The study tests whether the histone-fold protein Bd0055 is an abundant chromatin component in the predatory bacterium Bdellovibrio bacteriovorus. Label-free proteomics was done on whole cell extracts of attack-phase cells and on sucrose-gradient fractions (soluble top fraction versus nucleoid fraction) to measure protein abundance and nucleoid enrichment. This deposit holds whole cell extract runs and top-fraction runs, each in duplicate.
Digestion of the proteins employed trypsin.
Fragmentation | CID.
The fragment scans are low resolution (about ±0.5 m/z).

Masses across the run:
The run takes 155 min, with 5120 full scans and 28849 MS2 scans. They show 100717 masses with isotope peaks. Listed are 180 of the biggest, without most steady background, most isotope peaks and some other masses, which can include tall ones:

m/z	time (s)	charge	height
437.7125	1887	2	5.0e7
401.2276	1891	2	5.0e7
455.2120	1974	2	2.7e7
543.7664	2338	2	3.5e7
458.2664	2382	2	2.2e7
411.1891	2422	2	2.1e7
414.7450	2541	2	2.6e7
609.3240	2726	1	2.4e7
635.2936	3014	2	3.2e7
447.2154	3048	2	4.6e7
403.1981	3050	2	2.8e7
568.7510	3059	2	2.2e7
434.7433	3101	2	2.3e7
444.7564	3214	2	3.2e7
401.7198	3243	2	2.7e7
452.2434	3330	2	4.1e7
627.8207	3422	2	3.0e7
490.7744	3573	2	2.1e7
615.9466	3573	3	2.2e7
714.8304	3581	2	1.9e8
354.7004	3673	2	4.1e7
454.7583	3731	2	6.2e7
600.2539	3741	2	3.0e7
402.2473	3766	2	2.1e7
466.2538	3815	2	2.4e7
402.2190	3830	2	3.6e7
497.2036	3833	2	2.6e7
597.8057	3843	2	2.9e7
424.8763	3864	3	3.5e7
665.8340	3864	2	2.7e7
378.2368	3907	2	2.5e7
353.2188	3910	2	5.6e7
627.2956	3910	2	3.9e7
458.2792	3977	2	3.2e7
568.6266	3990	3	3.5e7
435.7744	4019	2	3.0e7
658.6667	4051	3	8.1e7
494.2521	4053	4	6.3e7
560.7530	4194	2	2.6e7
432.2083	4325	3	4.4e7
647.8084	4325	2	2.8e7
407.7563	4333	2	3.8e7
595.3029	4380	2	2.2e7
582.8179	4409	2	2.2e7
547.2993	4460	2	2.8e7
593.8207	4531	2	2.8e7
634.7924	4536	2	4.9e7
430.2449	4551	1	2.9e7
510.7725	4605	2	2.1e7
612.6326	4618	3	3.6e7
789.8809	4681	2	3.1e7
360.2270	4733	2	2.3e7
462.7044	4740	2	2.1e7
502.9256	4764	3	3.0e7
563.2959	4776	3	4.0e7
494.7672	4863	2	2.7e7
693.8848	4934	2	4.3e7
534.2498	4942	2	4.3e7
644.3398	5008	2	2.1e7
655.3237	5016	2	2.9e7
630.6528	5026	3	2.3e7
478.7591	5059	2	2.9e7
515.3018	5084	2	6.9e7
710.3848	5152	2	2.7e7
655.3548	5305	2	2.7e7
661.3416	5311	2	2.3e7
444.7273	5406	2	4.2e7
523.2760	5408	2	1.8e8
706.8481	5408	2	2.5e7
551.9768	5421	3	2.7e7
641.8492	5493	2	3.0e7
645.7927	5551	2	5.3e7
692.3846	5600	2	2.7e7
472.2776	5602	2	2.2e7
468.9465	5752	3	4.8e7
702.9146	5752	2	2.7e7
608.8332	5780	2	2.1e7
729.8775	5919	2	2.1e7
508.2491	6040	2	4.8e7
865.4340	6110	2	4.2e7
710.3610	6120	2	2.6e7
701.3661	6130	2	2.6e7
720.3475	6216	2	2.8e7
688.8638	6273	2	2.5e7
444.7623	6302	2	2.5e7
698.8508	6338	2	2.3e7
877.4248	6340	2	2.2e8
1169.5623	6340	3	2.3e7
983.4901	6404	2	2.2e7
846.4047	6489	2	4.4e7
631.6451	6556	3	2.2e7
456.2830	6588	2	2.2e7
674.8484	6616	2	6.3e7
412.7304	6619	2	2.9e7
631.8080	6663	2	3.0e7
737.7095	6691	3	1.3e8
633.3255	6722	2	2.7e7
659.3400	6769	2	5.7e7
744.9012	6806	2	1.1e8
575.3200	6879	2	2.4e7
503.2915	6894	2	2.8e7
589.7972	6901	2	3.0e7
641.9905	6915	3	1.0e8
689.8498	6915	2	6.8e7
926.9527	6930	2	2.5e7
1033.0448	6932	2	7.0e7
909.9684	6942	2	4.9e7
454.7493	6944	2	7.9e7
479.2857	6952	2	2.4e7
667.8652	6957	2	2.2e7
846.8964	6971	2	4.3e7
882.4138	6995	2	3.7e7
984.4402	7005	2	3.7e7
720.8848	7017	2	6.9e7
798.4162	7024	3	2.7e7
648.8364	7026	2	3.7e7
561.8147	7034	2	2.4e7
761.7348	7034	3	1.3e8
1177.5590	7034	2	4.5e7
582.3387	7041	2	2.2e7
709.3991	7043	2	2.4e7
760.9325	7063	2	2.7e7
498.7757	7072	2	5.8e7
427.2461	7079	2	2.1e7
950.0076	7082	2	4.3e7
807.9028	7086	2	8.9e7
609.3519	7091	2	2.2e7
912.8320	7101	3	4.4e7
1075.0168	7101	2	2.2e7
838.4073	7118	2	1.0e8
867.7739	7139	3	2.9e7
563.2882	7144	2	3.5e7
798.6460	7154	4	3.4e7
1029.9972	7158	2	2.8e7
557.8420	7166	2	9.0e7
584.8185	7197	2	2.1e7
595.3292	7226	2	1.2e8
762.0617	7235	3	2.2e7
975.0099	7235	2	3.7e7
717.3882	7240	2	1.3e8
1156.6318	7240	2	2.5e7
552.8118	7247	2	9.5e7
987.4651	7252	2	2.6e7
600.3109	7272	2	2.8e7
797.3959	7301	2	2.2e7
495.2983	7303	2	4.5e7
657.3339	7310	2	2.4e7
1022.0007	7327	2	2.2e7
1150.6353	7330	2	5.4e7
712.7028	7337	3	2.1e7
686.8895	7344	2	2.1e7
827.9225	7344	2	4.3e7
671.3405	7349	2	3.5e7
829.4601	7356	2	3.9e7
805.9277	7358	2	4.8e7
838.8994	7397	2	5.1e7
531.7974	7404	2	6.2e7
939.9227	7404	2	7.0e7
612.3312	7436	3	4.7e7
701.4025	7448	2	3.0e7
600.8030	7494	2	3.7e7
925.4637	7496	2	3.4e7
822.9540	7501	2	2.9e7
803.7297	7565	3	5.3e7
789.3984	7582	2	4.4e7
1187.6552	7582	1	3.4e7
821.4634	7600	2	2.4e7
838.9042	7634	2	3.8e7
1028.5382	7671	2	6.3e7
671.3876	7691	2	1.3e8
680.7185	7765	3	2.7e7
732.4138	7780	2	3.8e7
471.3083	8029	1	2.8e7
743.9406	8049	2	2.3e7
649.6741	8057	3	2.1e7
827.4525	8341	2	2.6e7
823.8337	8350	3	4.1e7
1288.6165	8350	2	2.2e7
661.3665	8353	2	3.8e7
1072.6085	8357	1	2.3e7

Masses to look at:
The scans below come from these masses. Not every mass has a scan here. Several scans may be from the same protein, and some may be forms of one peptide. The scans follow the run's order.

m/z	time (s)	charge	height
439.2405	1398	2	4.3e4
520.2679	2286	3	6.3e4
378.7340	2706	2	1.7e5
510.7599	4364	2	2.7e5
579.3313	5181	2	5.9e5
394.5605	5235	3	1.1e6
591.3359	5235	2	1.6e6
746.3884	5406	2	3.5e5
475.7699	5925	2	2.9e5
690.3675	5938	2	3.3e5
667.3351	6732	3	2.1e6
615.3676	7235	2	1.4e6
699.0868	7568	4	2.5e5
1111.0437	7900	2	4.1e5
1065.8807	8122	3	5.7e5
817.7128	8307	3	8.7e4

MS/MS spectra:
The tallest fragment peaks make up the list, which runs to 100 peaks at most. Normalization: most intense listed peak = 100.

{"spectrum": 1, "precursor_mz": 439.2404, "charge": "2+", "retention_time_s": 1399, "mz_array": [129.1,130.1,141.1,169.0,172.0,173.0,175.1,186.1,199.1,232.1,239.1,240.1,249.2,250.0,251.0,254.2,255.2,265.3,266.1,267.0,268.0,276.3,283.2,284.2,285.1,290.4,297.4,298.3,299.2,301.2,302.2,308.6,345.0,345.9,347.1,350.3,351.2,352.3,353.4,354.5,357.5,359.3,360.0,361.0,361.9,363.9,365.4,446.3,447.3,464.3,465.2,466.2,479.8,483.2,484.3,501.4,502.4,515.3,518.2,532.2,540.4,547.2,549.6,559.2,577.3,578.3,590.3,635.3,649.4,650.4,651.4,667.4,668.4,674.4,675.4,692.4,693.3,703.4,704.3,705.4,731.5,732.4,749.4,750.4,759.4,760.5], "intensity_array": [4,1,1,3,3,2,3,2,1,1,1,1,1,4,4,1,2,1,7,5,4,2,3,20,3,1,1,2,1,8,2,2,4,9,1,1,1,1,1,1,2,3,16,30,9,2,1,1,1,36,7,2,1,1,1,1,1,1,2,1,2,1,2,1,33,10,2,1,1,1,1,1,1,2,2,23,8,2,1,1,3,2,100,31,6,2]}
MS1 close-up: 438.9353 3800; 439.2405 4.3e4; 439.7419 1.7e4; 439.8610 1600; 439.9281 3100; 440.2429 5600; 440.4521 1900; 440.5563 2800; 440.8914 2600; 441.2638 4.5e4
Sequence: KGDLSTTR (prob. 99%)
Annotation: b2-NH3 169.0 | y1 175.1 | y2 276.3 | b3-H2O 283.2 | b3-NH3 284.2 | b3 301.2 | y4 464.3 | y4 13C 465.2 | y5 577.3 | y5 13C 578.3 | y6 692.4 | y6 13C 693.3 | b7 703.4 | y7-H2O 731.5 | y7 749.4 | y7 13C 750.4

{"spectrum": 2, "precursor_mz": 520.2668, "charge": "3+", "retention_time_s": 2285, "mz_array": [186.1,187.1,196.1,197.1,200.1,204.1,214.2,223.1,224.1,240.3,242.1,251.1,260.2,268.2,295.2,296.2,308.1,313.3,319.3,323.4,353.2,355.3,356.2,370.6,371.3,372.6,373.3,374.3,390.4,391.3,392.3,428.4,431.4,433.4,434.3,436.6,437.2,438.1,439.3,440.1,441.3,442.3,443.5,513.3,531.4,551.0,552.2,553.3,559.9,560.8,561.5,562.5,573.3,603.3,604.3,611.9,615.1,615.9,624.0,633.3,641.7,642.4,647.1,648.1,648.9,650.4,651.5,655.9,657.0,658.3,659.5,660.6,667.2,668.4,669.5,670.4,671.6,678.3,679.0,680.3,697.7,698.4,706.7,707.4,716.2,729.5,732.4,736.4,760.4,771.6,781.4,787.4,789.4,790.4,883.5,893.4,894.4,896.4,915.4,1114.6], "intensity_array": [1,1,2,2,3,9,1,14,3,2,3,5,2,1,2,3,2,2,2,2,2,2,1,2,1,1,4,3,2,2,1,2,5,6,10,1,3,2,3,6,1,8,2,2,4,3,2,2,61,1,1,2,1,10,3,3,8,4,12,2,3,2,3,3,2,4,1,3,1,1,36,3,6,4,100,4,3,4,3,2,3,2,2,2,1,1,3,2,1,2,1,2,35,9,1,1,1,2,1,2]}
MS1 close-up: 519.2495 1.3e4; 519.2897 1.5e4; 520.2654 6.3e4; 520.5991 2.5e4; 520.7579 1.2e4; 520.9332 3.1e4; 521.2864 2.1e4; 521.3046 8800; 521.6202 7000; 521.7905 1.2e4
Sequence: QIAQGAETDRAVDGK (prob. 99%)
Annotation: y2 204.1 | b2 242.1 | b3-NH3 296.2 | b3 313.3 | y8²⁺ 431.4 | y13-NH3³⁺ or y13-H2O³⁺ 434.3 | y10²⁺ 531.4 | y11²⁺ 559.9 | y12²⁺ 624.0 | y13²⁺ 659.5 | b13-H2O²⁺ 669.5 | b13²⁺ 678.3 | b7 698.4

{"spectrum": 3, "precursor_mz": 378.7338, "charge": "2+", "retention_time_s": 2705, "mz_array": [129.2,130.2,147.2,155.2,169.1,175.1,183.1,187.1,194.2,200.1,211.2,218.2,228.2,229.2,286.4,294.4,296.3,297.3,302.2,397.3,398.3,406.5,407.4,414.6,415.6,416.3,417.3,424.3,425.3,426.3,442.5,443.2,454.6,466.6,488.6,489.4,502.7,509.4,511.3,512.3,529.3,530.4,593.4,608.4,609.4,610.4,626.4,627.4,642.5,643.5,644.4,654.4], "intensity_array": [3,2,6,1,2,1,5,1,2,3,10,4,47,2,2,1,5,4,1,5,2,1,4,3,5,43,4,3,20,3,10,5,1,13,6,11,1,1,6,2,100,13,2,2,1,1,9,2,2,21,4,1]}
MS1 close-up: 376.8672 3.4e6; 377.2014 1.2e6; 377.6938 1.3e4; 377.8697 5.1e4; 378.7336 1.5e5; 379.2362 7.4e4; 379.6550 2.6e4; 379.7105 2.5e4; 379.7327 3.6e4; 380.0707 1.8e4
Sequence: LNITPAK (prob. 99%)
Annotation: y1-H2O 129.2 | y1 147.2 | b2-NH3 211.2 | y2 218.2 | b2 228.2 | y4 416.3 | y4 13C 417.3 | b4-H2O 424.3 | b4-NH3 425.3 | b4-NH3 13C 426.3 | b4 442.5 | y5 529.3 | y5 13C 530.4 | b6-NH3 593.4 | y6-NH3 626.4 | y6-NH3 13C 627.4 | y6 643.5 | y6 13C 644.4

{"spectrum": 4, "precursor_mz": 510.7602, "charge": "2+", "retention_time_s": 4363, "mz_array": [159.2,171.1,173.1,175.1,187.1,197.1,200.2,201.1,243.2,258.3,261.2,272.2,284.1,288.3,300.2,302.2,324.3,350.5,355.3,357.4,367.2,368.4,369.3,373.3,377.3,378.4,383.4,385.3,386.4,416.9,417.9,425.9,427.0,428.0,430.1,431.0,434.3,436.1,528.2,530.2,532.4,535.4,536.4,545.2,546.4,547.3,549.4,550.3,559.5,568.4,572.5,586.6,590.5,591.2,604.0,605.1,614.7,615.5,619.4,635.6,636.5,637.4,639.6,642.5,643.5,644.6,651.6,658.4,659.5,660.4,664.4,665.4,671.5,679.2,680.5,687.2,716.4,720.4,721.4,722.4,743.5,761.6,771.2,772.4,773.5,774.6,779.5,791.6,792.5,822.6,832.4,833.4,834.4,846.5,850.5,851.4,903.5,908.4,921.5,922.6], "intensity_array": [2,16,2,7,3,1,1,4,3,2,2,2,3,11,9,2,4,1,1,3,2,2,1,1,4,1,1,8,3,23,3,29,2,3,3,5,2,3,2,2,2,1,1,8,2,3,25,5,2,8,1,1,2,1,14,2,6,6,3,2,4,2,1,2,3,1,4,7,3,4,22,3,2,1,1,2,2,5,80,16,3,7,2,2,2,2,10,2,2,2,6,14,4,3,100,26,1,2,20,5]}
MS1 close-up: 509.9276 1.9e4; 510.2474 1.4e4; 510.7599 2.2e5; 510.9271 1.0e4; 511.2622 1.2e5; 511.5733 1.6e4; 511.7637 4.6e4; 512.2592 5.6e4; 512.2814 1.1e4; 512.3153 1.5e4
Sequence: VAEGDFNIR (prob. 99%)
Annotation: b2 171.1 | y1 175.1 | y2 288.3 | b3 300.2 | y3-NH3 385.3 | y3-NH3 13C 386.4 | y7-H2O²⁺ 416.9 | y7²⁺ 425.9 | y4 549.4 | y4 13C 550.3 | b6 619.4 | y5 664.4 | y5 13C 665.4 | y6 721.4 | y6 13C 722.4 | y7-H2O 832.4 | y7-NH3 833.4 | y7-NH3 13C 834.4 | b8 846.5 | y7 850.5 | y7 13C 851.4 | y8 921.5 | y8 13C 922.6

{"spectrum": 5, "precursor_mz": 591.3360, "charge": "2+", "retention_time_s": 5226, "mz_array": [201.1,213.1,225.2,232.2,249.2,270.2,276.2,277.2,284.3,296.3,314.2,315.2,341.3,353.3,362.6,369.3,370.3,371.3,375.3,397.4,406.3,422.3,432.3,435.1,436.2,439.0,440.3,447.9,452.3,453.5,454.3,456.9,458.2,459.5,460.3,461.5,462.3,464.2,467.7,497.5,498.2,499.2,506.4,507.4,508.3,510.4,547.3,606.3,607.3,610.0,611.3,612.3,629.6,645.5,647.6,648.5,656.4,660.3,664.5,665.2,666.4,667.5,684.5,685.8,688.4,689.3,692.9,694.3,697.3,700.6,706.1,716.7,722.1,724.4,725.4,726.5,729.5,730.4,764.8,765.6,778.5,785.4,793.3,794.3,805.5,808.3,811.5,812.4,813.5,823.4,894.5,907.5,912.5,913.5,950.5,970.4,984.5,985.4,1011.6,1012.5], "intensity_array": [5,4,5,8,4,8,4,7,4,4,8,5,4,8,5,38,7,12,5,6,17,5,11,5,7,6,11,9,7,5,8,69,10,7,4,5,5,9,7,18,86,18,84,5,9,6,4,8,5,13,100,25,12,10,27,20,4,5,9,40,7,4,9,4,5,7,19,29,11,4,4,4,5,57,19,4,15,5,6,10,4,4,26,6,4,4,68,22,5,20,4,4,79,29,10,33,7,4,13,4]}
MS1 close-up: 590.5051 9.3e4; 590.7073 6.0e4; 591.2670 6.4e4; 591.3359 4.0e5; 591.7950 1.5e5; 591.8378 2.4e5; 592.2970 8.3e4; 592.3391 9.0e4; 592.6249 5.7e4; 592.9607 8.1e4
Sequence: GLVTSLIEHGR (prob. 99%)
Annotation: y2 232.2 | b3 270.2 | b4-H2O 353.3 | y3 369.3 | y3 13C 370.3 | b4 371.3 | y7²⁺ 406.3 | b5-H2O 440.3 | y8²⁺ 456.9 | b5 458.2 | y4 498.2 | y4 13C 499.2 | y9²⁺ 506.4 | y5 611.3 | y5 13C 612.3 | a7 656.4 | b7-H2O 666.4 | b7-H2O 13C 667.5 | b7 684.5 | y6 724.4 | y6 13C 725.4 | y7 811.5 | y7 13C 812.4 | y8-H2O 894.5 | y8 912.5 | y8 13C 913.5 | b9 950.5 | y9 1011.6 | y9 13C 1012.5

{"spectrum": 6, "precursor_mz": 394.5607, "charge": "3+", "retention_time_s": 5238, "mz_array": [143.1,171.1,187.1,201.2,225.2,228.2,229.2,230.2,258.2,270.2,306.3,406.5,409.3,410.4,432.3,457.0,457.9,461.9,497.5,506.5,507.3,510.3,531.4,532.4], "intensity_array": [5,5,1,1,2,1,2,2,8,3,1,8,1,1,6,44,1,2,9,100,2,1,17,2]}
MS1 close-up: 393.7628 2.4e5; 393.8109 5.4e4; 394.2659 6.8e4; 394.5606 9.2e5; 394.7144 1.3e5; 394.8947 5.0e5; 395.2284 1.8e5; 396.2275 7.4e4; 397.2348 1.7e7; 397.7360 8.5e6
The same neutral mass as scan 5, at another charge and at about the same time. The peaks in common include that scan's b3, y7²⁺, y8²⁺ and y9²⁺.
Sequence: GLVTSLIEHGR (prob. 99%)
Annotation: a2 143.1 | b2 171.1 | b3 270.2 | y7²⁺ 406.5 | y8²⁺ 457.0 | y9-H2O²⁺ 497.5 | y9²⁺ 506.5

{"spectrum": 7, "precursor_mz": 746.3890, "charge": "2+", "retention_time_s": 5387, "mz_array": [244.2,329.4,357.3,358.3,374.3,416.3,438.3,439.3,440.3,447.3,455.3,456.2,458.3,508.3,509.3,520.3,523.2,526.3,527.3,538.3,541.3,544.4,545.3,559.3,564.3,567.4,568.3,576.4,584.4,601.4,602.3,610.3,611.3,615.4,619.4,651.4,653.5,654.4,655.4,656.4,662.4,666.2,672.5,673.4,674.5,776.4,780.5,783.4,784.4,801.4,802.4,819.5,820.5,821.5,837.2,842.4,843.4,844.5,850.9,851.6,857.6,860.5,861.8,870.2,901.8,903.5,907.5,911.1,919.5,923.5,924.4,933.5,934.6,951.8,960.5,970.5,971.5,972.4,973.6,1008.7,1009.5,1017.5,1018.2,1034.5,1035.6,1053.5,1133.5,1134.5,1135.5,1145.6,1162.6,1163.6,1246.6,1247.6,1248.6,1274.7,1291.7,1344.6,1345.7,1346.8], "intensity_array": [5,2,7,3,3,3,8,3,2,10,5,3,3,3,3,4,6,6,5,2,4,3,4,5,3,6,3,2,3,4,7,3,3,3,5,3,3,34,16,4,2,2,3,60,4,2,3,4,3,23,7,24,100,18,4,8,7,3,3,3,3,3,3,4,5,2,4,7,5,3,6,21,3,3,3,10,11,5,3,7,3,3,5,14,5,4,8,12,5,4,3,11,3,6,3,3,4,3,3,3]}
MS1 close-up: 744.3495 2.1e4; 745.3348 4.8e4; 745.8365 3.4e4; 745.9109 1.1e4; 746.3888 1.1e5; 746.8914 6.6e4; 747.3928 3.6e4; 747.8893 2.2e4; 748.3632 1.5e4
Sequence: TVQETLFPETQAK (prob. 99%)
Annotation: y4 447.3 | b4 458.3 | b5-H2O 541.3 | y5 576.4 | b6-H2O 654.4 | b6 672.5 | y6 673.4 | y6 13C 674.5 | b7-H2O 801.4 | b7 819.5 | y7 820.5 | y7 13C 821.5 | y8 933.5 | y8 13C 934.6 | y9 1034.5 | y9 13C 1035.6 | y10 1163.6 | y11 1291.7 | b12 1345.7 | b12 13C 1346.8

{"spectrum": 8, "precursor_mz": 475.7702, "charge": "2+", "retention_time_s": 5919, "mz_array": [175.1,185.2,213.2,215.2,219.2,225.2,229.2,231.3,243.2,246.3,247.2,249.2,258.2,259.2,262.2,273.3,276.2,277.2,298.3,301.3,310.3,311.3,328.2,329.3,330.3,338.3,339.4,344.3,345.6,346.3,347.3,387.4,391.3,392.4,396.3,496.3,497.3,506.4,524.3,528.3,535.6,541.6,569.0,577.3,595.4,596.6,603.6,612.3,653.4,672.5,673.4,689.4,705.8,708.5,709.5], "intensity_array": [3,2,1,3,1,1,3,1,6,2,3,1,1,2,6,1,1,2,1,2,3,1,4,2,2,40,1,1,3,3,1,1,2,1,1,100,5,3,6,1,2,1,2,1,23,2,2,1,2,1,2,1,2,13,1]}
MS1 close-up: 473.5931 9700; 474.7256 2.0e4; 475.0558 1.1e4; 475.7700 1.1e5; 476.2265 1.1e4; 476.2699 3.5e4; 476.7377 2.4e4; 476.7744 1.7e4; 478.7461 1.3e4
Sequence: ELLVSFSR (prob. 99%)
Annotation: y1 175.1 | a2 215.2 | b2 243.2 | y2 262.2 | a3 328.2 | b3-H2O 338.3 | y4 496.3 | y4 13C 497.3 | b5-H2O 524.3 | y5 595.4 | y6 708.5 | y6 13C 709.5

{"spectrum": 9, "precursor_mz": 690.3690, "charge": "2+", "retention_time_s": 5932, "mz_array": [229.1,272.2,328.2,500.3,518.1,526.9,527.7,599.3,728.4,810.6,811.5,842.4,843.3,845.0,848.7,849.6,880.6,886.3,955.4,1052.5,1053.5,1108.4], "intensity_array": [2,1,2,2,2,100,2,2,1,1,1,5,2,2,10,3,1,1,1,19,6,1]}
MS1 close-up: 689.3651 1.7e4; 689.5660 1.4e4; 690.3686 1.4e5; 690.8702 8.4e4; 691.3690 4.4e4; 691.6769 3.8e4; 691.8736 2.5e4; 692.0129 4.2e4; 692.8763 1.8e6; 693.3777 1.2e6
Sequence: DLVPLNEVNNPR (prob. 99%)
Annotation: b2 229.1 | y2 272.2 | b3 328.2 | y4 500.3 | y9-H2O²⁺ 518.1 | y9²⁺ 526.9 | y5 599.3 | y7 842.4 | y7 13C 843.3 | b8 880.6 | y9 1052.5 | y9 13C 1053.5

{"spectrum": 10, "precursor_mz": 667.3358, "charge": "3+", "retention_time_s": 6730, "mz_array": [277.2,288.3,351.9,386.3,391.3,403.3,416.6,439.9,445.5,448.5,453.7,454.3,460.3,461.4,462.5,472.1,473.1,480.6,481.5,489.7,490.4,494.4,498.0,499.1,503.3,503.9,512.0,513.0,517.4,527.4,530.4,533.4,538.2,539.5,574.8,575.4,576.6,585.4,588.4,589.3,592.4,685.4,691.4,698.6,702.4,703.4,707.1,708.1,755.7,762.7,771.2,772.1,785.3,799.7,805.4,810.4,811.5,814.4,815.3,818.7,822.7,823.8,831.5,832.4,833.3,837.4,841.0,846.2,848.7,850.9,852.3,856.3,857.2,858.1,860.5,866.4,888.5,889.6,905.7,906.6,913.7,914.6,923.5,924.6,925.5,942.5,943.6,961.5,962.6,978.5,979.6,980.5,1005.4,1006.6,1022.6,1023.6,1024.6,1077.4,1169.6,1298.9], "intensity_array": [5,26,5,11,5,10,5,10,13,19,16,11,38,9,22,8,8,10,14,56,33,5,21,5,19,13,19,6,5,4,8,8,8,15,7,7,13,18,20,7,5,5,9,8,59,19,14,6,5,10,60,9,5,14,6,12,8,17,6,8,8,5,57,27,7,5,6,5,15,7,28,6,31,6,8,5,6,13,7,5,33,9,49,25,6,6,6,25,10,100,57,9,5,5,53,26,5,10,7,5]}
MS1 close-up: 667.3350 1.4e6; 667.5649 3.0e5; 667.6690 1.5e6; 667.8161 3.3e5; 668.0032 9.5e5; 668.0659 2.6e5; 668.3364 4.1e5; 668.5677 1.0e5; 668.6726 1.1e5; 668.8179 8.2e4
Sequence: VSM[Oxidation]LRVEFSAEFEQVVN (prob. 40%)
Annotation: b8²⁺ 489.7 | b9²⁺ 533.4 | a5 575.4 | y5 588.4 | y5 13C 589.3 | b6-NH3 685.4 | b6 702.4 | b6 13C 703.4 | b12²⁺ 707.1 | b13²⁺ 771.2 | b7-NH3 814.4 | b7-NH3 13C 815.3 | b7 831.5 | b7 13C 832.4 | b8-NH3 961.5 | b8-NH3 13C 962.6 | b8 978.5 | b8 13C 979.6 | y9 1022.6 | y9 13C 1023.6 | y10 1169.6

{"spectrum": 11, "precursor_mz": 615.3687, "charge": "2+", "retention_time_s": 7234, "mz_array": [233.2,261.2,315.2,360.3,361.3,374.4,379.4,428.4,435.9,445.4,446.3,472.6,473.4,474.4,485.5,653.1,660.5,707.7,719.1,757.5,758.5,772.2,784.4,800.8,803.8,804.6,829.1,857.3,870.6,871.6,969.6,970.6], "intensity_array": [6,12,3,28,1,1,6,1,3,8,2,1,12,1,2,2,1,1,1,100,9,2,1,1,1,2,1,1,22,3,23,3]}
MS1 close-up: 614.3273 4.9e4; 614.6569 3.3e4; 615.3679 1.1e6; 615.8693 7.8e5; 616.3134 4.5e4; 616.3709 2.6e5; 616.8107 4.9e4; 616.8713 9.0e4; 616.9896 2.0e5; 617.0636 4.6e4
Sequence: IFVLPVDSALR (prob. 99%)
Annotation: a2 233.2 | b2 261.2 | b3 360.3 | b3 13C 361.3 | y7²⁺ 379.4 | y8²⁺ 435.9 | a4 445.4 | y4 446.3 | b4 473.4 | b4 13C 474.4 | y7 757.5 | y7 13C 758.5 | y8 870.6 | y9 969.6 | y9 13C 970.6

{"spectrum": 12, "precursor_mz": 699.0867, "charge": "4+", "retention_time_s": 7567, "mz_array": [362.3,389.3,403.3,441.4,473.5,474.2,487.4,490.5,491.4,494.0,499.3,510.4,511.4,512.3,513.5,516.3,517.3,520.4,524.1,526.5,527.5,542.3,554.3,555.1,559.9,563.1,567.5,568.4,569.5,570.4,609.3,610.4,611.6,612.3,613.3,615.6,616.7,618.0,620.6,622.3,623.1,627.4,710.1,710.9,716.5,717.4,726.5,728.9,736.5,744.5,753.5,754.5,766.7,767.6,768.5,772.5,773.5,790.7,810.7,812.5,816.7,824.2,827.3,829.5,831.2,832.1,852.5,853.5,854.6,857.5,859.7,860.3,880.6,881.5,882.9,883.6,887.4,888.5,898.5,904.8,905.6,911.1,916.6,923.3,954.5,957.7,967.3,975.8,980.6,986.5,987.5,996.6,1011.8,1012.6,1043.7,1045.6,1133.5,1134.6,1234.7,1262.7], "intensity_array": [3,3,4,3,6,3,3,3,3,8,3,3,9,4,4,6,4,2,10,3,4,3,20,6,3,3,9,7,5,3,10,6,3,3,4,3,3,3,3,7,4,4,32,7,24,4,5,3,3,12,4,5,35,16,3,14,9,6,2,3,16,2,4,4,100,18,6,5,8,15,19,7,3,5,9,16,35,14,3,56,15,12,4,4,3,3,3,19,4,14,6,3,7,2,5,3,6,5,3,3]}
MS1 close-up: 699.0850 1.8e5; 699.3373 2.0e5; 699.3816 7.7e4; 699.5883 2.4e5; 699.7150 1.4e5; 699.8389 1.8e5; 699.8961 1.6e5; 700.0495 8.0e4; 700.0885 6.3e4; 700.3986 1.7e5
Sequence: IGRRPGDTAEM[Oxidation]AFLEFVDYDFEAK (prob. 99%)
Annotation: y8²⁺ or y4 494.0 | b14³⁺ 511.4 | b15³⁺ 554.3 | y9²⁺ 567.5 | y5 609.3 | b13²⁺ 710.1 | b14²⁺ 766.7 | y6 772.5 | y6 13C 773.5 | b21³⁺ 816.7 | b15²⁺ 831.2 | b22³⁺ 859.7 | y7 887.4 | y7 13C 888.5 | b16²⁺ 904.8 | y8 986.5 | y8 13C 987.5 | y9 1133.5 | y9 13C 1134.6 | y10 1262.7

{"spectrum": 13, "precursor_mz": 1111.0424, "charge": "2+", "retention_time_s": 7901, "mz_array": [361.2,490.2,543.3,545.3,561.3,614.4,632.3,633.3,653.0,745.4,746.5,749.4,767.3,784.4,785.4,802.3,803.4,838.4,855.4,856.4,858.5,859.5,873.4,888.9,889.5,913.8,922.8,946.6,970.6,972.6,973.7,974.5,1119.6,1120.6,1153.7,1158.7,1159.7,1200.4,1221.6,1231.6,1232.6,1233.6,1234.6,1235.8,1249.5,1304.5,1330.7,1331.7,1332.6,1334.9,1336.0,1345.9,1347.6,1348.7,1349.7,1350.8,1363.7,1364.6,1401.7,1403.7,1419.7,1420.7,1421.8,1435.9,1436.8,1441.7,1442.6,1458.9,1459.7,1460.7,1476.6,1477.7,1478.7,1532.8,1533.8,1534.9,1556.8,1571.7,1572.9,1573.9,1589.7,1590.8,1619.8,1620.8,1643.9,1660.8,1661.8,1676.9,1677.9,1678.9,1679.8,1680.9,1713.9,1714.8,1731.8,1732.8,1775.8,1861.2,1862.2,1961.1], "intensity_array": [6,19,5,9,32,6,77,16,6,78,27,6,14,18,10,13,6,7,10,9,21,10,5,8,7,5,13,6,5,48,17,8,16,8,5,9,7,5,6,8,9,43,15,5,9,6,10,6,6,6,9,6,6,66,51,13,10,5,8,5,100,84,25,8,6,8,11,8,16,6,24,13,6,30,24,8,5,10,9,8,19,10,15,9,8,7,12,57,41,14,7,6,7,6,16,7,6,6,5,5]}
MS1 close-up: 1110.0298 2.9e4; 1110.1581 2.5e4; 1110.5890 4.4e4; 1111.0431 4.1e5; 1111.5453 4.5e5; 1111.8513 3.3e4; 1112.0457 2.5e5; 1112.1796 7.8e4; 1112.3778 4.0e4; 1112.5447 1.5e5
Sequence: SNDEVGSLADNFNIIAAEVSR (prob. 99%)
Annotation: y3 361.2 | y4 490.2 | y5-H2O 543.3 | b5 545.3 | y5 561.3 | y6-H2O 614.4 | y6 632.3 | y6 13C 633.3 | y7 745.4 | y7 13C 746.5 | b8-H2O 784.4 | b8 802.3 | b8 13C 803.4 | b9-H2O 855.4 | y8 858.5 | y8 13C 859.5 | b9 873.4 | y9 972.6 | y9 13C 973.7 | y10 1119.6 | y10 13C 1120.6 | a12 1221.6 | b12-H2O 1231.6 | b12-NH3 1232.6 | y11 1233.6 | y11 13C 1234.6 | b12 1249.5 | y12-H2O 1330.7 | y12 1348.7 | y12 13C 1349.7 | b13 1363.7 | b13 13C 1364.6 | y13-H2O 1401.7 | y13 1419.7 | y13 13C 1420.7 | b14-NH3 1459.7 | b14-NH3 13C 1460.7 | b14 1476.6 | b14 13C 1477.7 | y14 1532.8 | y14 13C 1533.8 | b15-H2O 1571.7 | b15-H2O 13C 1572.9 | b15 1589.7 | b15 13C 1590.8 | y15 1619.8 | y15 13C 1620.8 | b16-NH3 1643.9 | b16 1660.8 | y16 1676.9 | y16 13C 1677.9 | b17-H2O 1713.9 | b17 1731.8 | b17 13C 1732.8 | y17 1775.8

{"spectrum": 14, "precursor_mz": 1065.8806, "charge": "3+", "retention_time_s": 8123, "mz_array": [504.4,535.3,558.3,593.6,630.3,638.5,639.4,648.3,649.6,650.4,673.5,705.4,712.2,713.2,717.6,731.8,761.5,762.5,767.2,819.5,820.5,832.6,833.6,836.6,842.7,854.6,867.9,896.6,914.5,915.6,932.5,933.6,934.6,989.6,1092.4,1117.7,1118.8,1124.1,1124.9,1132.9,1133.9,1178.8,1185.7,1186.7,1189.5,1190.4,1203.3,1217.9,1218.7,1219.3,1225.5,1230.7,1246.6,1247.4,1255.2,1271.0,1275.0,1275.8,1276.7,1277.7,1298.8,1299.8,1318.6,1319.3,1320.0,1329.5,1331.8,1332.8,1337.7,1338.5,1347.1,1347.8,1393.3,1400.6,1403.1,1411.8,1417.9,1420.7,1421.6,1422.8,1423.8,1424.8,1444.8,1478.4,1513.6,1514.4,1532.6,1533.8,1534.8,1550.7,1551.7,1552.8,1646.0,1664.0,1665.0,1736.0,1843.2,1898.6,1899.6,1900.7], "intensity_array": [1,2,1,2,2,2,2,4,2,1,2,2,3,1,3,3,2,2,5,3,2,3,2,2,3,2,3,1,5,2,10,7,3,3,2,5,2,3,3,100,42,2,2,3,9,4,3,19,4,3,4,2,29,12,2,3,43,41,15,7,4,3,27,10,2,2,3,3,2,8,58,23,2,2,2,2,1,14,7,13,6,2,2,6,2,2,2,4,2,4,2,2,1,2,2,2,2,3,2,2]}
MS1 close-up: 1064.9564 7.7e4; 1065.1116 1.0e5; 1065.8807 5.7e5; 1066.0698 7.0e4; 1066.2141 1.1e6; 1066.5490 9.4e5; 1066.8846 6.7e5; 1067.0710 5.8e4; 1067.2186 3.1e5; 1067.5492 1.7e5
Sequence: VAADFGSGGGLPGVIYAIQFPNVEYHLFEK (prob. 99%)
Annotation: b7-H2O 630.3 | b7 648.3 | y5 673.5 | b8 705.4 | y13²⁺ 832.6 | b11-H2O 914.5 | b11-H2O 13C 915.6 | b11 932.5 | b11 13C 933.6 | y19²⁺ 1132.9 | y20²⁺ 1189.5 | y21²⁺ 1217.9 | y22²⁺ 1246.6 | y23²⁺ 1275.0 | b15 1298.8 | b15 13C 1299.8 | y24²⁺ 1318.6 | y25²⁺ 1347.1 | y26²⁺ 1420.7 | y11 1422.8 | y11 13C 1423.8 | y12-NH3 1533.8 | y12-NH3 13C 1534.8 | y12 1550.7 | y12 13C 1551.7 | y13 1664.0 | y13 13C 1665.0

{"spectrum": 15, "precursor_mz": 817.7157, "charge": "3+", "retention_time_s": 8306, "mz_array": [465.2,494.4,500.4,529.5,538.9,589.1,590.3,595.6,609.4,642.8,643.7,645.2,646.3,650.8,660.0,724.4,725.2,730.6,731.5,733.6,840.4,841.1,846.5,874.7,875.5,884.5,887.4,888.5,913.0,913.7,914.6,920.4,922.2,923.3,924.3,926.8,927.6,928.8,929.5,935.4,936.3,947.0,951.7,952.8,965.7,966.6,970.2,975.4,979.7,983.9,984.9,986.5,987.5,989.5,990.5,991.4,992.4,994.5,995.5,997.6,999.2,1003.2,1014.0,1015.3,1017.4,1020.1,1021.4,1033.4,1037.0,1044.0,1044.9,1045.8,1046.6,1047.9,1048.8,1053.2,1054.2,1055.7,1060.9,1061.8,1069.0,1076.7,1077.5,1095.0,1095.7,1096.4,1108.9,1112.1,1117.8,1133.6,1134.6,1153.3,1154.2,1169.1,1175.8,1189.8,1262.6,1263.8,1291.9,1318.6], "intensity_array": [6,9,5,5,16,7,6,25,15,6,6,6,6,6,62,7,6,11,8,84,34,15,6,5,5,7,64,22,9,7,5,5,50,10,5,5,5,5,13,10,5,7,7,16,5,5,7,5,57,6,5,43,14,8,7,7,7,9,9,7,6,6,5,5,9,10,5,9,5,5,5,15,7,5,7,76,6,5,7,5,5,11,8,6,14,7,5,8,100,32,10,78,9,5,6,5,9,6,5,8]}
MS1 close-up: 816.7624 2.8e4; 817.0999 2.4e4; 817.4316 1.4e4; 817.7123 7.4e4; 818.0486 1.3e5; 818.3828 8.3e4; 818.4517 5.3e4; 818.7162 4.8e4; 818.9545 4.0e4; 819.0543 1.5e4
Compared with scan 12, this peptide measures about 342.19 Da lighter. The peaks in common include scan 12's y5, y7, y8, y9 and y10. Shifted by that mass, divided by the ion's charge: scan 12's b13²⁺ to 538.9 (b10²⁺ here), b14²⁺ to 595.6 (b11²⁺ here), b15²⁺ to 660.0 (b12²⁺ here), b16²⁺ to 733.6 (b13²⁺ here).
Sequence: RPGDTAEMAFLEFVDYDFEAK (prob. 99%)
Annotation: y4 494.4 | b10²⁺ 538.9 | b11²⁺ 595.6 | y5 609.4 | b12²⁺ 660.0 | b13²⁺ 733.6 | b15²⁺ or b8-H2O 840.4 | y7 887.4 | y7 13C 888.5 | b16-H2O²⁺ 913.0 | b16²⁺ 922.2 | b9 929.5 | b17²⁺ 979.7 | y8 986.5 | y8 13C 987.5 | b18²⁺ 1053.2 | b10 1076.7 | b10 13C 1077.5 | b19²⁺ 1117.8 | y9 1133.6 | y9 13C 1134.6 | b20²⁺ 1153.3 | y10 1262.6 | b12 1318.6

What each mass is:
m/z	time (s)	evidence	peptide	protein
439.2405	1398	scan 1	KGDLSTTR	rplQ
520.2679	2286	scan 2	QIAQGAETDRAVDGK	rsbU
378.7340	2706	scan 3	LNITPAK	rsbU
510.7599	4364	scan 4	VAEGDFNIR	rsbU
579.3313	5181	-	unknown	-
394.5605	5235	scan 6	GLVTSLIEHGR	rplQ
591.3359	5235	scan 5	GLVTSLIEHGR	rplQ
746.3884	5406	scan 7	TVQETLFPETQAK	rsbU
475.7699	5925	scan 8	ELLVSFSR	rsbU
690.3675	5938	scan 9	DLVPLNEVNNPR	rsbU
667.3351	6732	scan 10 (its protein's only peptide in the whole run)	VSM[Oxidation]LRVEFSAEFEQVVN (only a guess)	Phage minor tail protein (A0A0H3JE74), if the peptide is right (rests on one peptide)
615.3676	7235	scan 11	IFVLPVDSALR	glnB
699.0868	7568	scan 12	IGRRPGDTAEM[Oxidation]AFLEFVDYDFEAK	rplQ
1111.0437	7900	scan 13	SNDEVGSLADNFNIIAAEVSR	rsbU
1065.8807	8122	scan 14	VAADFGSGGGLPGVIYAIQFPNVEYHLFEK	rsmG1
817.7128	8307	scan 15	RPGDTAEMAFLEFVDYDFEAK	rplQ

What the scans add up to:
- Scans 1, 5, 6, 12 and 15: 4 peptides of Large ribosomal subunit protein bL17 (rplQ, Q6MJ37). These scans cover residues 24-34, 58-65 and 101-124 of its 181 residues.
- Scans 2, 3, 4, 7, 8, 9 and 13: 7 peptides of Sigma factor sigB regulation protein rsbU (rsbU, Q6MKI6). These scans cover residues 231-253, 317-325, 330-350, 370-382, 443-449 and 507-518 of its 612 residues.